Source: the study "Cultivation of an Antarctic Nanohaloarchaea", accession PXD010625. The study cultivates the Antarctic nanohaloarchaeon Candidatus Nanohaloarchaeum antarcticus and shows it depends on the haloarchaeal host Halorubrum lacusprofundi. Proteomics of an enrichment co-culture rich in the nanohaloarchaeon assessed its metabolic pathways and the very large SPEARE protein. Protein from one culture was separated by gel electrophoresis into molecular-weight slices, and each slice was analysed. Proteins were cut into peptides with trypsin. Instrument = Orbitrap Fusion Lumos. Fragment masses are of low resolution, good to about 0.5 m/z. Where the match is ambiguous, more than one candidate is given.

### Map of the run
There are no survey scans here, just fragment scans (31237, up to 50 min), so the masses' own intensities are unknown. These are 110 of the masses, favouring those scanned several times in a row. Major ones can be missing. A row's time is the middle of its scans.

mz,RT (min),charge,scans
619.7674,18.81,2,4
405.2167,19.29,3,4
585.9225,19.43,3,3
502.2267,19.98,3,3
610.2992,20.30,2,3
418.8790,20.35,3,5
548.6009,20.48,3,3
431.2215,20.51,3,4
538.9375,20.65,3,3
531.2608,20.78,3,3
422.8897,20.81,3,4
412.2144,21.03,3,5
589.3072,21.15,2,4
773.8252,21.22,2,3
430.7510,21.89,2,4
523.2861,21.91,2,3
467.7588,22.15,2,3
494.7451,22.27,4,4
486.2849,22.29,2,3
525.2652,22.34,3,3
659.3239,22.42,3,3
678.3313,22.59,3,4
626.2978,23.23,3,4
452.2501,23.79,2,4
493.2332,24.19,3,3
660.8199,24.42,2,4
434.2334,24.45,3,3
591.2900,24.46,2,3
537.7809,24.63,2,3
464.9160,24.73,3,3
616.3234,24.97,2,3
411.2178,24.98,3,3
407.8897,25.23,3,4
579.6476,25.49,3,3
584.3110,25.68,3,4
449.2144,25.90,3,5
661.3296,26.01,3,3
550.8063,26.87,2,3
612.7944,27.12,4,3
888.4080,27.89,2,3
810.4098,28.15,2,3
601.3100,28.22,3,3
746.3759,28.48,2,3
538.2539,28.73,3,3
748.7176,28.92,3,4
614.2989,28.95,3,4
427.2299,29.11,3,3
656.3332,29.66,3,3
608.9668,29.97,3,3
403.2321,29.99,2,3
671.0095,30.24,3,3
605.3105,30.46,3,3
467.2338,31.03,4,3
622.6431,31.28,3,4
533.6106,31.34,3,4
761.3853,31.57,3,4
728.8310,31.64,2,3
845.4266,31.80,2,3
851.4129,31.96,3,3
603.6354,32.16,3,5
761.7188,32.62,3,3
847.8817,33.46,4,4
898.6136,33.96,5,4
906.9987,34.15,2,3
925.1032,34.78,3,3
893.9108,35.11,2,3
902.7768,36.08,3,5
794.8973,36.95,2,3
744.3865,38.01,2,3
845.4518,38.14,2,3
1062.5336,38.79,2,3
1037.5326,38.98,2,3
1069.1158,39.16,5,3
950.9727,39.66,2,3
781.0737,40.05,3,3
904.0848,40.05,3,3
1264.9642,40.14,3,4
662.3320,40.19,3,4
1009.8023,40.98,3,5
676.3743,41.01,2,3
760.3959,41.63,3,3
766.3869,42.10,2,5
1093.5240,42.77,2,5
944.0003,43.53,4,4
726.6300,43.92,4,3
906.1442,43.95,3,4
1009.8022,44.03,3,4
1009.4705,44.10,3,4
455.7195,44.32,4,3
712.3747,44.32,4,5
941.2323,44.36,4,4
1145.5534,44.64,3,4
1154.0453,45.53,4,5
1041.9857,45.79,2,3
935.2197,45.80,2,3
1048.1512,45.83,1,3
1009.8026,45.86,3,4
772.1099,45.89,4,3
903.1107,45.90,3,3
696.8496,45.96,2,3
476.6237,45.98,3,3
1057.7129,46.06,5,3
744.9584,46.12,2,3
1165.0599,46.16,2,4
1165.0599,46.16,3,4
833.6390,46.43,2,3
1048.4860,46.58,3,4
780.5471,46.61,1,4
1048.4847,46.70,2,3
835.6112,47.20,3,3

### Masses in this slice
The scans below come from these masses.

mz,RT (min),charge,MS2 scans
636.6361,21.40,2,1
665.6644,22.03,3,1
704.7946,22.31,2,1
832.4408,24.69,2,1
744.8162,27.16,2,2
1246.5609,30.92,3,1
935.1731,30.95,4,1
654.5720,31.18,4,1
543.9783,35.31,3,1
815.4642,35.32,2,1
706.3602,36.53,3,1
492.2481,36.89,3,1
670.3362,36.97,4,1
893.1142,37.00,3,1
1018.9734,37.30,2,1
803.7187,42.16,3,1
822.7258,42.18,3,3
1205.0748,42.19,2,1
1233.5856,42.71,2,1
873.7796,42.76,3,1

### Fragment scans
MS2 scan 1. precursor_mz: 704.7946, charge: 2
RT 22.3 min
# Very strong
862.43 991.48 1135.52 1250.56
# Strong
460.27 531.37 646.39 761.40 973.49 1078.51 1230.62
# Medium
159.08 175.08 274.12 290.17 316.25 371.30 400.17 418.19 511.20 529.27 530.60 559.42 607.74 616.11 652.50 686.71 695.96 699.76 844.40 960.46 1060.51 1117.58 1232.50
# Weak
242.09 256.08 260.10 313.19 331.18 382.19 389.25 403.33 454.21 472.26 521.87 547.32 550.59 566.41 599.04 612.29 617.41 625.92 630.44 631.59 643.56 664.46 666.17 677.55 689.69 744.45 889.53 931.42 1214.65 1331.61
Assignment: SADGSETDDAGLDR - 0.99
Peak annotations:
mz,ion
159.08,b2
175.08,y1
256.08,b3-H2O
274.12,b3
290.17,y2
313.19,b4-H2O
331.18,b4
400.17,b5-H2O
403.33,y3
418.19,b5
460.27,y4
529.27,b6-H2O
531.37,y5
547.32,b6
625.92,y12++
646.39,y6
652.50,y13-H2O++
695.96,prec-H2O++
744.45,y7-NH3
761.40,y7
844.40,y8-H2O
862.43,y8
931.42,b10-H2O
973.49,y9-H2O
991.48,y9
1060.51,y10-H2O
1078.51,y10
1117.58,y11-H2O
1135.52,y11
1232.50,y12-H2O
1250.56,y12

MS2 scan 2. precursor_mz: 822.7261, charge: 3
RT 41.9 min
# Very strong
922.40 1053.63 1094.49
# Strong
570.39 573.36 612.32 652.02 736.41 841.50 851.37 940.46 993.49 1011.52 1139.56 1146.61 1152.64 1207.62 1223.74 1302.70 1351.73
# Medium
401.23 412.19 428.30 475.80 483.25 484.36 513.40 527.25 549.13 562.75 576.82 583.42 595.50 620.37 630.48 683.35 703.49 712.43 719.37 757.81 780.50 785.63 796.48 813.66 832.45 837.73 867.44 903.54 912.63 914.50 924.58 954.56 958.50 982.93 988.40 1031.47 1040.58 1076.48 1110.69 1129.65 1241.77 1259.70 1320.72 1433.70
Assignment: STTSAAEALANELITAADYD[Carbamidomethyl]PER - 0.65; alternatively STTSAAEALANELITAADYDPE[Carbamidomethyl]R - 0.10
The peaks do not settle the modification site.
Peak annotations, assuming the first:
mz,ion
401.23,y3
573.36,y4
620.37,a7
630.48,b13++
652.02,y11-H2O++
719.37,b8
736.41,y5
832.45,b9
851.37,y6
903.54,b10
922.40,y7
993.49,y8
1076.48,y9-H2O
1094.49,y9
1139.56,y21++
1146.61,b12 or b22++
1207.62,y10
1241.77,b13-H2O
1259.70,b13
1302.70,y11-H2O
1320.72,y11

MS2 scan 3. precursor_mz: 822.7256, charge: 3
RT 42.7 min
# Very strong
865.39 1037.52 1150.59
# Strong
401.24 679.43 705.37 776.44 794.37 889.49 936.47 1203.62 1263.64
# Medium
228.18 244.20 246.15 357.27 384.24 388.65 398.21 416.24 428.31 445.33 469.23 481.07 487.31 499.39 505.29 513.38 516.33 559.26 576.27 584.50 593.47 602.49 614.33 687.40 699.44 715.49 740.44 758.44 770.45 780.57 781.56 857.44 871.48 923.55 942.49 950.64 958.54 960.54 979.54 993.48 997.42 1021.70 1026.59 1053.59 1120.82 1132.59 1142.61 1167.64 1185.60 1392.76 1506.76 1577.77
Assignment: [Carbamidomethyl]-STTSAAEALANELITAADYDPER - 0.70
Peak annotations:
mz,ion
228.18,b2-H2O
246.15,b2
384.24,y3-NH3
401.24,y3
416.24,b4-H2O
487.31,b5-H2O
505.29,b5
516.33,y4
576.27,b6
593.47,b12-H2O++
602.49,b12++
679.43,y5
687.40,b7-H2O
705.37,b7
715.49,b14++
758.44,b8-H2O
776.44,b8
780.57,y14-H2O++
794.37,y6
865.39,y7
871.48,b9-H2O
889.49,b9
936.47,y8
942.49,b10-H2O
960.54,b10
1037.52,y9
1132.59,y10-H2O
1150.59,y10
1185.60,b12-H2O
1203.62,b12
1263.64,y11
1392.76,y12
1506.76,y13
1577.77,y14

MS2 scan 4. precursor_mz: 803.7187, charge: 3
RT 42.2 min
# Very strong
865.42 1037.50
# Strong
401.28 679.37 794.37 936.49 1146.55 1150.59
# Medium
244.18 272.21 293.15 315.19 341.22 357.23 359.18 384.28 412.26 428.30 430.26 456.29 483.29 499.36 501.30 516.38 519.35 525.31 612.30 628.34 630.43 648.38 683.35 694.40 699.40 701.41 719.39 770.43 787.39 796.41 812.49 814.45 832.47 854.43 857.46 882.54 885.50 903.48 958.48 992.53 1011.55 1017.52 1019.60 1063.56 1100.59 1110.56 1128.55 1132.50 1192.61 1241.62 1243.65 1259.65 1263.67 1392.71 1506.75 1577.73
Assignment: STTSAAEALANELITAADYDPER - 0.99
Peak annotations:
mz,ion
272.21,b3-H2O
359.18,b4-H2O
384.28,y3-NH3
401.28,y3
430.26,b5-H2O
499.36,y4-NH3
501.30,b6-H2O
516.38,y4
648.38,b7
679.37,y5
701.41,b8-H2O
719.39,b8
794.37,y6
814.45,b9-H2O
832.47,b9
865.42,y7
885.50,b10-H2O
903.48,b10
936.49,y8
1017.52,b11
1037.50,y9
1128.55,b12-H2O
1132.50,y10-H2O
1146.55,b12
1150.59,y10
1241.62,b13-H2O
1259.65,b13
1263.67,y11
1392.71,y12
1506.75,y13
1577.73,y14

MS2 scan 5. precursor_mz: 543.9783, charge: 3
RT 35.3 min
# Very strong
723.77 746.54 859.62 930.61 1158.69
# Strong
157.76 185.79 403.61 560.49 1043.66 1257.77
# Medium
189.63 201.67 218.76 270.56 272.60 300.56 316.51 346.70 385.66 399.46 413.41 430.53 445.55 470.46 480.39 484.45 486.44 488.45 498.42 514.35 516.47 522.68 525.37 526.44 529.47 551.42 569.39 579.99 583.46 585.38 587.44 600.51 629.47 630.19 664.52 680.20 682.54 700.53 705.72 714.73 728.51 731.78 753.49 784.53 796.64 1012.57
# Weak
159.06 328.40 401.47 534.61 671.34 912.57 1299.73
Assignment: AISTVDIALWDVKAK - 0.99
Peak annotations:
mz,ion
159.06,imm(W)
328.40,y3-H2O
430.53,y7++
445.55,y4
522.68,y9++
560.49,y5
569.39,b6-H2O
579.99,y10++
587.44,b6
629.47,y11++
680.20,y12++
682.54,b7-H2O
700.53,b7
714.73,y13-H2O++
723.77,y13++
728.51,y6-H2O
746.54,y6
753.49,b8-H2O
859.62,y7
930.61,y8
1043.66,y9
1158.69,y10
1257.77,y11

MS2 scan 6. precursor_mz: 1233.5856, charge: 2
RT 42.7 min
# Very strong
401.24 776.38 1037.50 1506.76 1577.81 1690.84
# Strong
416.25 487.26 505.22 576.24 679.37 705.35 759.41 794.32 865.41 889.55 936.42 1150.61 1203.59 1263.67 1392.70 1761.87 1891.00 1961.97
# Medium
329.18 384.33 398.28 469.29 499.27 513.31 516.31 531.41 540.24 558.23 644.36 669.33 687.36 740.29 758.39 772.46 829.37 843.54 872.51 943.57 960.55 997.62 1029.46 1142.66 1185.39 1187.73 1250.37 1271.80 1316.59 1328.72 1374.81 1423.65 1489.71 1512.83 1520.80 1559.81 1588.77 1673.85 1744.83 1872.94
Assignment: no reliable match

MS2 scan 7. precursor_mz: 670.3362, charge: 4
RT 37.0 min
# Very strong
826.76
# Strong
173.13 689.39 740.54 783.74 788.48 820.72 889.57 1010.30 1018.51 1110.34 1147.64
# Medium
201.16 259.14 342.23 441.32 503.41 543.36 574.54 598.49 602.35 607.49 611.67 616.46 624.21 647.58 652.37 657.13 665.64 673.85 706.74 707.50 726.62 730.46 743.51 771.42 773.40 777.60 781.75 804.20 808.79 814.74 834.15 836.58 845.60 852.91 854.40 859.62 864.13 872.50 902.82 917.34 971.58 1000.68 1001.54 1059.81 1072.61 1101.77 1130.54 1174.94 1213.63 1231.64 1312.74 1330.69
Assignment: TVEETVGEKVEETVEETVGEKVEK at M+1 - 0.99
Peak annotations:
mz,ion
173.13,a2
201.16,b2
259.14,y2-NH3
441.32,b4-H2O
503.41,y4
574.54,y10++
689.39,y6
707.50,b13-H2O++
740.54,y20+++
771.42,y7-NH3
783.74,y21+++
788.48,y7
826.76,y22+++
852.91,y15++
872.50,y8-NH3
889.57,y8
1001.54,y9-NH3 or y18-NH3++
1010.30,y18++
1018.51,y9
1059.81,y19++
1072.61,b10
1110.34,y20++
1130.54,y10-NH3
1147.64,y10
1312.74,b12-H2O
1330.69,b12

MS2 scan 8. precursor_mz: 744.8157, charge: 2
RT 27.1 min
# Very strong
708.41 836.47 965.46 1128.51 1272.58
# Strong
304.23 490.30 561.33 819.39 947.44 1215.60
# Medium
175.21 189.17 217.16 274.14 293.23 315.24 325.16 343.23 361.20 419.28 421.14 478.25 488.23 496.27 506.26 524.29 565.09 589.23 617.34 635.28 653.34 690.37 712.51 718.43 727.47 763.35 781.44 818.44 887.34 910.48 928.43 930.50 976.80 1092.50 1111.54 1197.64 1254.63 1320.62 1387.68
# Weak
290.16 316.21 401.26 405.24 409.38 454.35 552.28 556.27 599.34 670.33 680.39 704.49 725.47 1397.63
Assignment: TDGSYEQFAADER - 0.99
Peak annotations:
mz,ion
175.21,y1
189.17,a2
217.16,b2
274.14,b3
304.23,y2
343.23,b4-H2O
361.20,b4
401.26,y3-H2O
419.28,y3
490.30,y4
496.27,a5
506.26,b5-H2O
524.29,b5
561.33,y5
635.28,b6-H2O
653.34,b6
690.37,y6-H2O
708.41,y6
763.35,b7-H2O
781.44,b7
818.44,y7-H2O
819.39,y7-NH3
836.47,y7
910.48,b8-H2O
928.43,b8
947.44,y8-H2O
965.46,y8
1111.54,y9-NH3
1128.51,y9
1197.64,y10-H2O
1215.60,y10
1254.63,y11-H2O
1272.58,y11
1387.68,y12

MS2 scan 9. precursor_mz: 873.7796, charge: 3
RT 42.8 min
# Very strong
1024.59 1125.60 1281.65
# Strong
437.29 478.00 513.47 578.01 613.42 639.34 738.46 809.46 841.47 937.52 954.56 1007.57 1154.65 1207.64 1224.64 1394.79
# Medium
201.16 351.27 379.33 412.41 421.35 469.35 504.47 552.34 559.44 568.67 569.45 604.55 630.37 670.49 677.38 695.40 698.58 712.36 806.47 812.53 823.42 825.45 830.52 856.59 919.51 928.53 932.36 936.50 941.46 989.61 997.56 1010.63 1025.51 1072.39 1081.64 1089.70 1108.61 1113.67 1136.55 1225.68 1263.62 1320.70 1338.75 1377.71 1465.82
Assignment: QPAVSQTEIAEAIGVTSQAVSDYVR - 0.99
Peak annotations:
mz,ion
379.33,b4-NH3
437.29,y3
469.35,y8++
478.00,b9++
552.34,y4
578.01,b11++
604.55,b12-H2O++
613.42,b12++
639.34,y5
695.40,b7-NH3
698.58,b14++
712.36,b7
738.46,y6
809.46,y7
823.42,b8-H2O
841.47,b8
919.51,y8-H2O
936.50,b9-H2O
937.52,y8
941.46,b19++
954.56,b9 or y18++
997.56,a10
1007.57,b10-H2O or y9-NH3
1024.59,y9
1108.61,y10-NH3
1125.60,y10
1136.55,b11-H2O
1154.65,b11
1207.64,y11-NH3 or b12-H2O
1224.64,y11
1281.65,y12
1320.70,b13-H2O
1338.75,b13
1394.79,y13
1465.82,y14

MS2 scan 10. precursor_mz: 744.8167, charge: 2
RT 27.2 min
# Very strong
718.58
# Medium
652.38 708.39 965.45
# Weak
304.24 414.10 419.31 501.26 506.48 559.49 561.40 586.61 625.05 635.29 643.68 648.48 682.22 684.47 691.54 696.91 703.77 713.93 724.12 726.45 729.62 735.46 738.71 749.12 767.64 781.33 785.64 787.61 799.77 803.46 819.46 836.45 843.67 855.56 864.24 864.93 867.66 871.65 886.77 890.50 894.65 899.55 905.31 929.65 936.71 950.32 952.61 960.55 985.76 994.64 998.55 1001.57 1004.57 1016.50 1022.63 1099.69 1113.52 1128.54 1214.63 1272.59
Same precursor as scan 8 and at about the same time. Recurring here: scan 8's y5, y6, y7, y8, y9 and y11.
Assignment: TDGSYEQFAADER - 0.90
Peak annotations:
mz,ion
561.40,y5
708.39,y6
836.45,y7
965.45,y8
1128.54,y9
1272.59,y11

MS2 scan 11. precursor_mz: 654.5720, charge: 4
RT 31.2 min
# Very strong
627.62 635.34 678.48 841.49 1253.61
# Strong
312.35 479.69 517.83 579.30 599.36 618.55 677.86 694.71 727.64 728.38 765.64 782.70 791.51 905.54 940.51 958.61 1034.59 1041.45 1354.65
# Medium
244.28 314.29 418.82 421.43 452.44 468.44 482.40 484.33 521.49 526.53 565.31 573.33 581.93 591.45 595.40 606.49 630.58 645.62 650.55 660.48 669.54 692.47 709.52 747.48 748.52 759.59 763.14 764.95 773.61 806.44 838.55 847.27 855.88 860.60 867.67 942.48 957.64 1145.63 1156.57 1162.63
Assignment: VPHSSGLLNEQVTPDTVLEDGDHR - 0.99
Peak annotations:
mz,ion
312.35,y2
452.44,y12+++
484.33,y4
517.83,b10++
521.49,y9++
565.31,b6
581.93,b11++
599.36,y5
627.62,y11++
660.48,b7-H2O
677.86,y12++
727.64,y13++
728.38,y6
791.51,b8 or y14++
838.55,b16++
841.49,y7
855.88,y15++
905.54,b9
940.51,y8
1034.59,b10
1041.45,y9
1145.63,b11-NH3
1156.57,y10
1162.63,b11
1253.61,y11
1354.65,y12

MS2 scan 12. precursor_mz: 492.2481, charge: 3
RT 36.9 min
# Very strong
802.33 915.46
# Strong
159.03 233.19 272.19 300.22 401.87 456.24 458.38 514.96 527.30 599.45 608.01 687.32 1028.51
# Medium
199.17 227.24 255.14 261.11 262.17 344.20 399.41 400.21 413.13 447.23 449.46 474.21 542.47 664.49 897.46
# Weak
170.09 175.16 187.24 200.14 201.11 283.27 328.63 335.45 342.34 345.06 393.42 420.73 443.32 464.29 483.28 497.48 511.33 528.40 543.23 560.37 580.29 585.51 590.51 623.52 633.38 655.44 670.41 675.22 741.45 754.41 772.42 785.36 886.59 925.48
Assignment: FLWLLDC[Carbamidomethyl]AGHSR - 0.99
Peak annotations:
mz,ion
159.03,imm(W)
175.16,y1
233.19,a2
261.11,b2
300.22,y8-H2O+++ or y8-NH3+++
344.20,y6++
399.41,y3
401.87,y7++
447.23,b3
456.24,y4
458.38,y8++
514.96,y9++
527.30,y5
528.40,y5 M+1
560.37,b4
608.01,y10++
664.49,y11++
687.32,y6
785.36,y7-NH3
802.33,y7
897.46,y8-H2O
915.46,y8
1028.51,y9

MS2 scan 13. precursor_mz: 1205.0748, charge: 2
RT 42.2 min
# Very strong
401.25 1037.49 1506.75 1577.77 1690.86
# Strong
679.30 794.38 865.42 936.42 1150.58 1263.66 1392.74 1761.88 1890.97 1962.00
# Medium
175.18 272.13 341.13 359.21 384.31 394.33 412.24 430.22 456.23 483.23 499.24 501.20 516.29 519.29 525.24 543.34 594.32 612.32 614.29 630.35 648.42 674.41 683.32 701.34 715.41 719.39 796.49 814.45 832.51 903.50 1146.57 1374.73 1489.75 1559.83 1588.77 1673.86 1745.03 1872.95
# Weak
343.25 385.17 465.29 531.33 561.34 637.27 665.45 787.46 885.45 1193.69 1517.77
The same neutral mass as scan 4, in a different charge state and at about the same time. The peaks in common include that scan's y7, y8, y9, y10, y11, y12, y13 and y14.
Assignment: STTSAAEALANELITAADYDPER - 0.99
Peak annotations:
mz,ion
175.18,y1
272.13,b3-H2O
359.21,b4-H2O
384.31,y3-NH3
401.25,y3
430.22,b5-H2O
499.24,y4-NH3
501.20,b6-H2O
516.29,y4
519.29,b6
630.35,b7-H2O
648.42,b7
679.30,y5
701.34,b8-H2O
719.39,b8
794.38,y6
814.45,b9-H2O
832.51,b9
865.42,y7
885.45,b10-H2O
903.50,b10
936.42,y8
1037.49,y9
1146.57,b12
1150.58,y10
1263.66,y11
1374.73,y12-H2O
1392.74,y12
1489.75,y13-NH3
1506.75,y13
1559.83,y14-H2O
1577.77,y14
1673.86,y15-NH3
1690.86,y15
1761.88,y16
1872.95,y17-H2O
1890.97,y17
1962.00,y18

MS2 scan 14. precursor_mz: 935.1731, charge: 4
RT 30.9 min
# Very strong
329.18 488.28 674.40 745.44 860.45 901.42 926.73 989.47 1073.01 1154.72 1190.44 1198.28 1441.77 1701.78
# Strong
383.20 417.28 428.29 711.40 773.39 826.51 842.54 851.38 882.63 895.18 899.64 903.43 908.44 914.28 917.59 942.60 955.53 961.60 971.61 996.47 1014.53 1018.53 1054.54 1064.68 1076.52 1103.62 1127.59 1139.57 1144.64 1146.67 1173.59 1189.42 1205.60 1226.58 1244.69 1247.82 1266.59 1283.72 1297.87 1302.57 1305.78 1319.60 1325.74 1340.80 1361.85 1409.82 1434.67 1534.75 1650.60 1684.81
Assignment: VNDVSED[Methyl]QIETVSYGEEKPAVDESNEDAWAQNR - 0.55; alternatively VNDVSE[Methyl]DQIETVSYGEEKPAVDESNEDAWAQNR - 0.20; alternatively VND[Methyl]VSEDQIETVSYGEEKPAVDESNEDAWAQNR - 0.10
The peaks do not settle the modification site.
Peak annotations, assuming the first:
mz,ion
329.18,b3
417.28,y3
428.29,b4
488.28,y4
674.40,y5
745.44,y6
773.39,b7
851.38,y15++
860.45,y7
901.42,b8
989.47,y8
996.47,b9-H2O
1014.53,b9
1073.01,y19++
1103.62,y9
1154.72,y20++
1173.59,y10-NH3
1190.44,y10
1198.28,y21++
1226.58,b11-H2O
1244.69,b11
1247.82,y22++
1302.57,y11-NH3
1319.60,y11
1325.74,b12-H2O
1434.67,y12
1701.78,y15

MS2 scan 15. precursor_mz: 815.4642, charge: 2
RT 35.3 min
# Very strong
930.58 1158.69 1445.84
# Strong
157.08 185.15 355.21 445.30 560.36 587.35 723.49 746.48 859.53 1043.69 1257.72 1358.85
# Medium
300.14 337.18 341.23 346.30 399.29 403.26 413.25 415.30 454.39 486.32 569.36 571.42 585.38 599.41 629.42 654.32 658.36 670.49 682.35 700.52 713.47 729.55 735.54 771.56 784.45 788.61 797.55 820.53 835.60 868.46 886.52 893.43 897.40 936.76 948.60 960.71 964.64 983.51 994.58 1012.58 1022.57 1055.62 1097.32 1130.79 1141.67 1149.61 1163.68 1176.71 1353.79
The same neutral mass as scan 5, in a different charge state and at about the same time. Shared peaks include scan 5's y6, y7, y8, y9, y10, y11, y11++ and y13++.
Assignment: AISTVDIALWDVKAK - 0.99
Peak annotations:
mz,ion
157.08,a2
185.15,b2
346.30,y3
355.21,b4-H2O
445.30,y4
454.39,b5-H2O
560.36,y5
569.36,b6-H2O
587.35,b6
629.42,y11++
682.35,b7-H2O
700.52,b7
723.49,y13++
729.55,y6-NH3
746.48,y6
771.56,b8
859.53,y7
930.58,y8
1043.69,y9
1141.67,y10-NH3
1158.69,y10
1257.72,y11
1358.85,y12
1445.84,y13

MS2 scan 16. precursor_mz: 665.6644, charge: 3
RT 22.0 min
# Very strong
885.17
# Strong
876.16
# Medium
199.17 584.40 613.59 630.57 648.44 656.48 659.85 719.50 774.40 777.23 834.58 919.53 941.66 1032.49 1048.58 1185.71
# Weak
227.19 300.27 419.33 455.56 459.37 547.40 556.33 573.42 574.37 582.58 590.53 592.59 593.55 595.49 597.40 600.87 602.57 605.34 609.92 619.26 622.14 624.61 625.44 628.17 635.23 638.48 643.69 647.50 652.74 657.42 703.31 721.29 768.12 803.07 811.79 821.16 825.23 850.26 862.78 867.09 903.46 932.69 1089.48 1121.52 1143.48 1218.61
Assignment: LITDDDHHESLATQSGKK - 0.99
Peak annotations:
mz,ion
199.17,a2
227.19,b2
419.33,y4
547.40,y5
593.55,y11++
648.44,y6
719.50,y7 or y13++
834.58,y15++
876.16,y16-H2O++
885.17,y16++
919.53,y9
941.66,y17++
1048.58,y10
1185.71,y11

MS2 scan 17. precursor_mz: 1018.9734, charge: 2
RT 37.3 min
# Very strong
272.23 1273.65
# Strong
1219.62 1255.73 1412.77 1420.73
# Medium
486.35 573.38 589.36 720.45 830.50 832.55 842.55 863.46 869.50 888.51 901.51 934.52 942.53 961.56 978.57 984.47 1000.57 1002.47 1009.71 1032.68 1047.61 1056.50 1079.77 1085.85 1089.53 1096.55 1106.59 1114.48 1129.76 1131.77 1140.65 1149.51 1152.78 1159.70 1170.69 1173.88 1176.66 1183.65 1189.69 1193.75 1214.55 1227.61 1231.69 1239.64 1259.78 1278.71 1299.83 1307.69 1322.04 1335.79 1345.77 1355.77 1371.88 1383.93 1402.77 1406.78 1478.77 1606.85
Assignment: LSETWFPELC[Carbamidomethyl]TANTDPR - 0.90
Peak annotations:
mz,ion
272.23,y2
589.36,a5
934.52,y8
1047.61,y9
1176.66,y10
1255.73,y11-H2O
1273.65,y11
1402.77,y12-H2O
1420.73,y12
1606.85,y13

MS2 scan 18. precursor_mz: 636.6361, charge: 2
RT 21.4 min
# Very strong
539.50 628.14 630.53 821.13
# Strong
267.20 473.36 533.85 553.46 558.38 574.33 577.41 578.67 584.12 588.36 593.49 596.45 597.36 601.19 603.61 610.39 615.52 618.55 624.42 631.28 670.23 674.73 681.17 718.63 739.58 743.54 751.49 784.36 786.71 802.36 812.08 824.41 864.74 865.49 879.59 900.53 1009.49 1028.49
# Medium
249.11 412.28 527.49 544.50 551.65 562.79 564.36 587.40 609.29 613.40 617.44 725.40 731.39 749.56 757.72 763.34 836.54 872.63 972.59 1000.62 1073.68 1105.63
Assignment: no peptide assigned

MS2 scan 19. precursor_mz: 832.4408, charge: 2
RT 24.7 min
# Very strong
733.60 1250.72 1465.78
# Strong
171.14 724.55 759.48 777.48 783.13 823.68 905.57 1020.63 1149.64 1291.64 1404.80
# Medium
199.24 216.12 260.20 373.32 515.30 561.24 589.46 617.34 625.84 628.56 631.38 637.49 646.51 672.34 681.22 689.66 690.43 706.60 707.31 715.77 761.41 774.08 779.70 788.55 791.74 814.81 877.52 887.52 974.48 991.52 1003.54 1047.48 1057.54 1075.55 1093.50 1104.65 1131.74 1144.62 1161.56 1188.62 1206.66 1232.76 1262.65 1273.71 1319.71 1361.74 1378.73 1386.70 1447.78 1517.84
Assignment: unidentified

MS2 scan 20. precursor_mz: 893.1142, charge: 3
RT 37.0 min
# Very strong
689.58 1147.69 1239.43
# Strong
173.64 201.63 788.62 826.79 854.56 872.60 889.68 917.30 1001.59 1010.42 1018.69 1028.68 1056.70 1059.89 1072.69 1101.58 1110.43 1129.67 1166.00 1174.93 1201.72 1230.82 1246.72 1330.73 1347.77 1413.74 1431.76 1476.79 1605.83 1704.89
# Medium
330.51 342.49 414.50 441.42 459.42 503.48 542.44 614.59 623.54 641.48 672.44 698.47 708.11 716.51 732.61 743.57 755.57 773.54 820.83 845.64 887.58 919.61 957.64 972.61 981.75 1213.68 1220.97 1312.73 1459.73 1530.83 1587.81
Assignment: TVEETVGEKVEETVEETVGEKVEK - 0.99
Peak annotations:
mz,ion
459.42,b4
503.48,y4
542.44,b5-H2O
641.48,b6-H2O
672.44,y6-NH3
689.58,y6
698.47,b7-H2O
716.51,b7 or b13++
788.62,y7
826.79,y22+++
845.64,b8
872.60,y8-NH3
887.58,prec-H2O+++
889.68,y8
917.30,y16++
972.61,y17-H2O++
981.75,y17++
1010.42,y18++
1018.69,y9
1059.89,y19++
1072.69,b10
1110.43,y20++
1129.67,y10-H2O
1147.69,y10
1174.93,y21++
1201.72,b11 or b22++
1239.43,y22++
1246.72,y11
1312.73,b12-H2O
1330.73,b12
1347.77,y12
1413.74,b13-H2O
1431.76,b13
1476.79,y13
1530.83,b14
1605.83,y14
1704.89,y15

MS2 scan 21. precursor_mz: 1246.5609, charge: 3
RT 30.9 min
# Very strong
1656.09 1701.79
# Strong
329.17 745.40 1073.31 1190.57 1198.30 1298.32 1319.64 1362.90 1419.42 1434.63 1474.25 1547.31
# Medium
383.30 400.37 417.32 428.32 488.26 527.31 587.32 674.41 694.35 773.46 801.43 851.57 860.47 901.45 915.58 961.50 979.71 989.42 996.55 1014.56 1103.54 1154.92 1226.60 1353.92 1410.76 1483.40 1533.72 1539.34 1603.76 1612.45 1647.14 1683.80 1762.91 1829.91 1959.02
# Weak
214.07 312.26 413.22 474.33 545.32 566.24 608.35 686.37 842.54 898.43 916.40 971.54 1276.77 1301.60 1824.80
Assignment: no confident match

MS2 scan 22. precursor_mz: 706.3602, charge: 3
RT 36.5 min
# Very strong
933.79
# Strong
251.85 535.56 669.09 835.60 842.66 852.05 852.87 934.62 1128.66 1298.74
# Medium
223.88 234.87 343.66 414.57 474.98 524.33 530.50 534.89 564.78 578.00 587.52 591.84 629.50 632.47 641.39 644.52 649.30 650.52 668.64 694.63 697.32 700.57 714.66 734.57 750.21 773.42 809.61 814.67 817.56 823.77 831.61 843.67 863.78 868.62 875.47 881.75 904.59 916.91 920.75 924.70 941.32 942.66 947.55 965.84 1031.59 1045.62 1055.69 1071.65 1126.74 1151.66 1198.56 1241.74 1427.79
Assignment: LHYGFAEGLGHVTFMLAPR at M+1 - 0.90
Peak annotations:
mz,ion
564.78,y10++
587.52,y5
591.84,b11++
632.47,b12-H2O++
668.64,y18+++
714.66,y13++
734.57,y6
750.21,y14++
814.67,y15-H2O++
817.56,y7-H2O
823.77,y15++
835.60,y7
852.05,y16++
875.47,b8
924.70,y17-H2O++
933.79,y17++
934.62,y8
1045.62,b10
1071.65,y9
1128.66,y10
1241.74,y11
1298.74,y12
1427.79,y13

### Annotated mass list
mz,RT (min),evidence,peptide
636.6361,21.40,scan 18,unknown
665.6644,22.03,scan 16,LITDDDHHESLATQSGKK
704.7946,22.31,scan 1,SADGSETDDAGLDR
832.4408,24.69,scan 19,unknown
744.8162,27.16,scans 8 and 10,TDGSYEQFAADER
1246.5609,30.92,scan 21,unknown
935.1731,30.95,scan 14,VNDVSED[Methyl]QIETVSYGEEKPAVDESNEDAWAQNR (site uncertain)
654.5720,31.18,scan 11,VPHSSGLLNEQVTPDTVLEDGDHR
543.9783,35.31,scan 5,AISTVDIALWDVKAK
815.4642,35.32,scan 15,AISTVDIALWDVKAK
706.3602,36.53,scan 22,LHYGFAEGLGHVTFMLAPR at M+1
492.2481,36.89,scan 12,FLWLLDC[Carbamidomethyl]AGHSR
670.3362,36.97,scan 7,TVEETVGEKVEETVEETVGEKVEK at M+1
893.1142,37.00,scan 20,TVEETVGEKVEETVEETVGEKVEK
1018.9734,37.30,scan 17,LSETWFPELC[Carbamidomethyl]TANTDPR
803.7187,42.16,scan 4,STTSAAEALANELITAADYDPER
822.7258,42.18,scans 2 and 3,[Carbamidomethyl]-STTSAAEALANELITAADYDPER (uncertain)
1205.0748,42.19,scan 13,STTSAAEALANELITAADYDPER
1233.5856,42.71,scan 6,unknown
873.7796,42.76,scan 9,QPAVSQTEIAEAIGVTSQAVSDYVR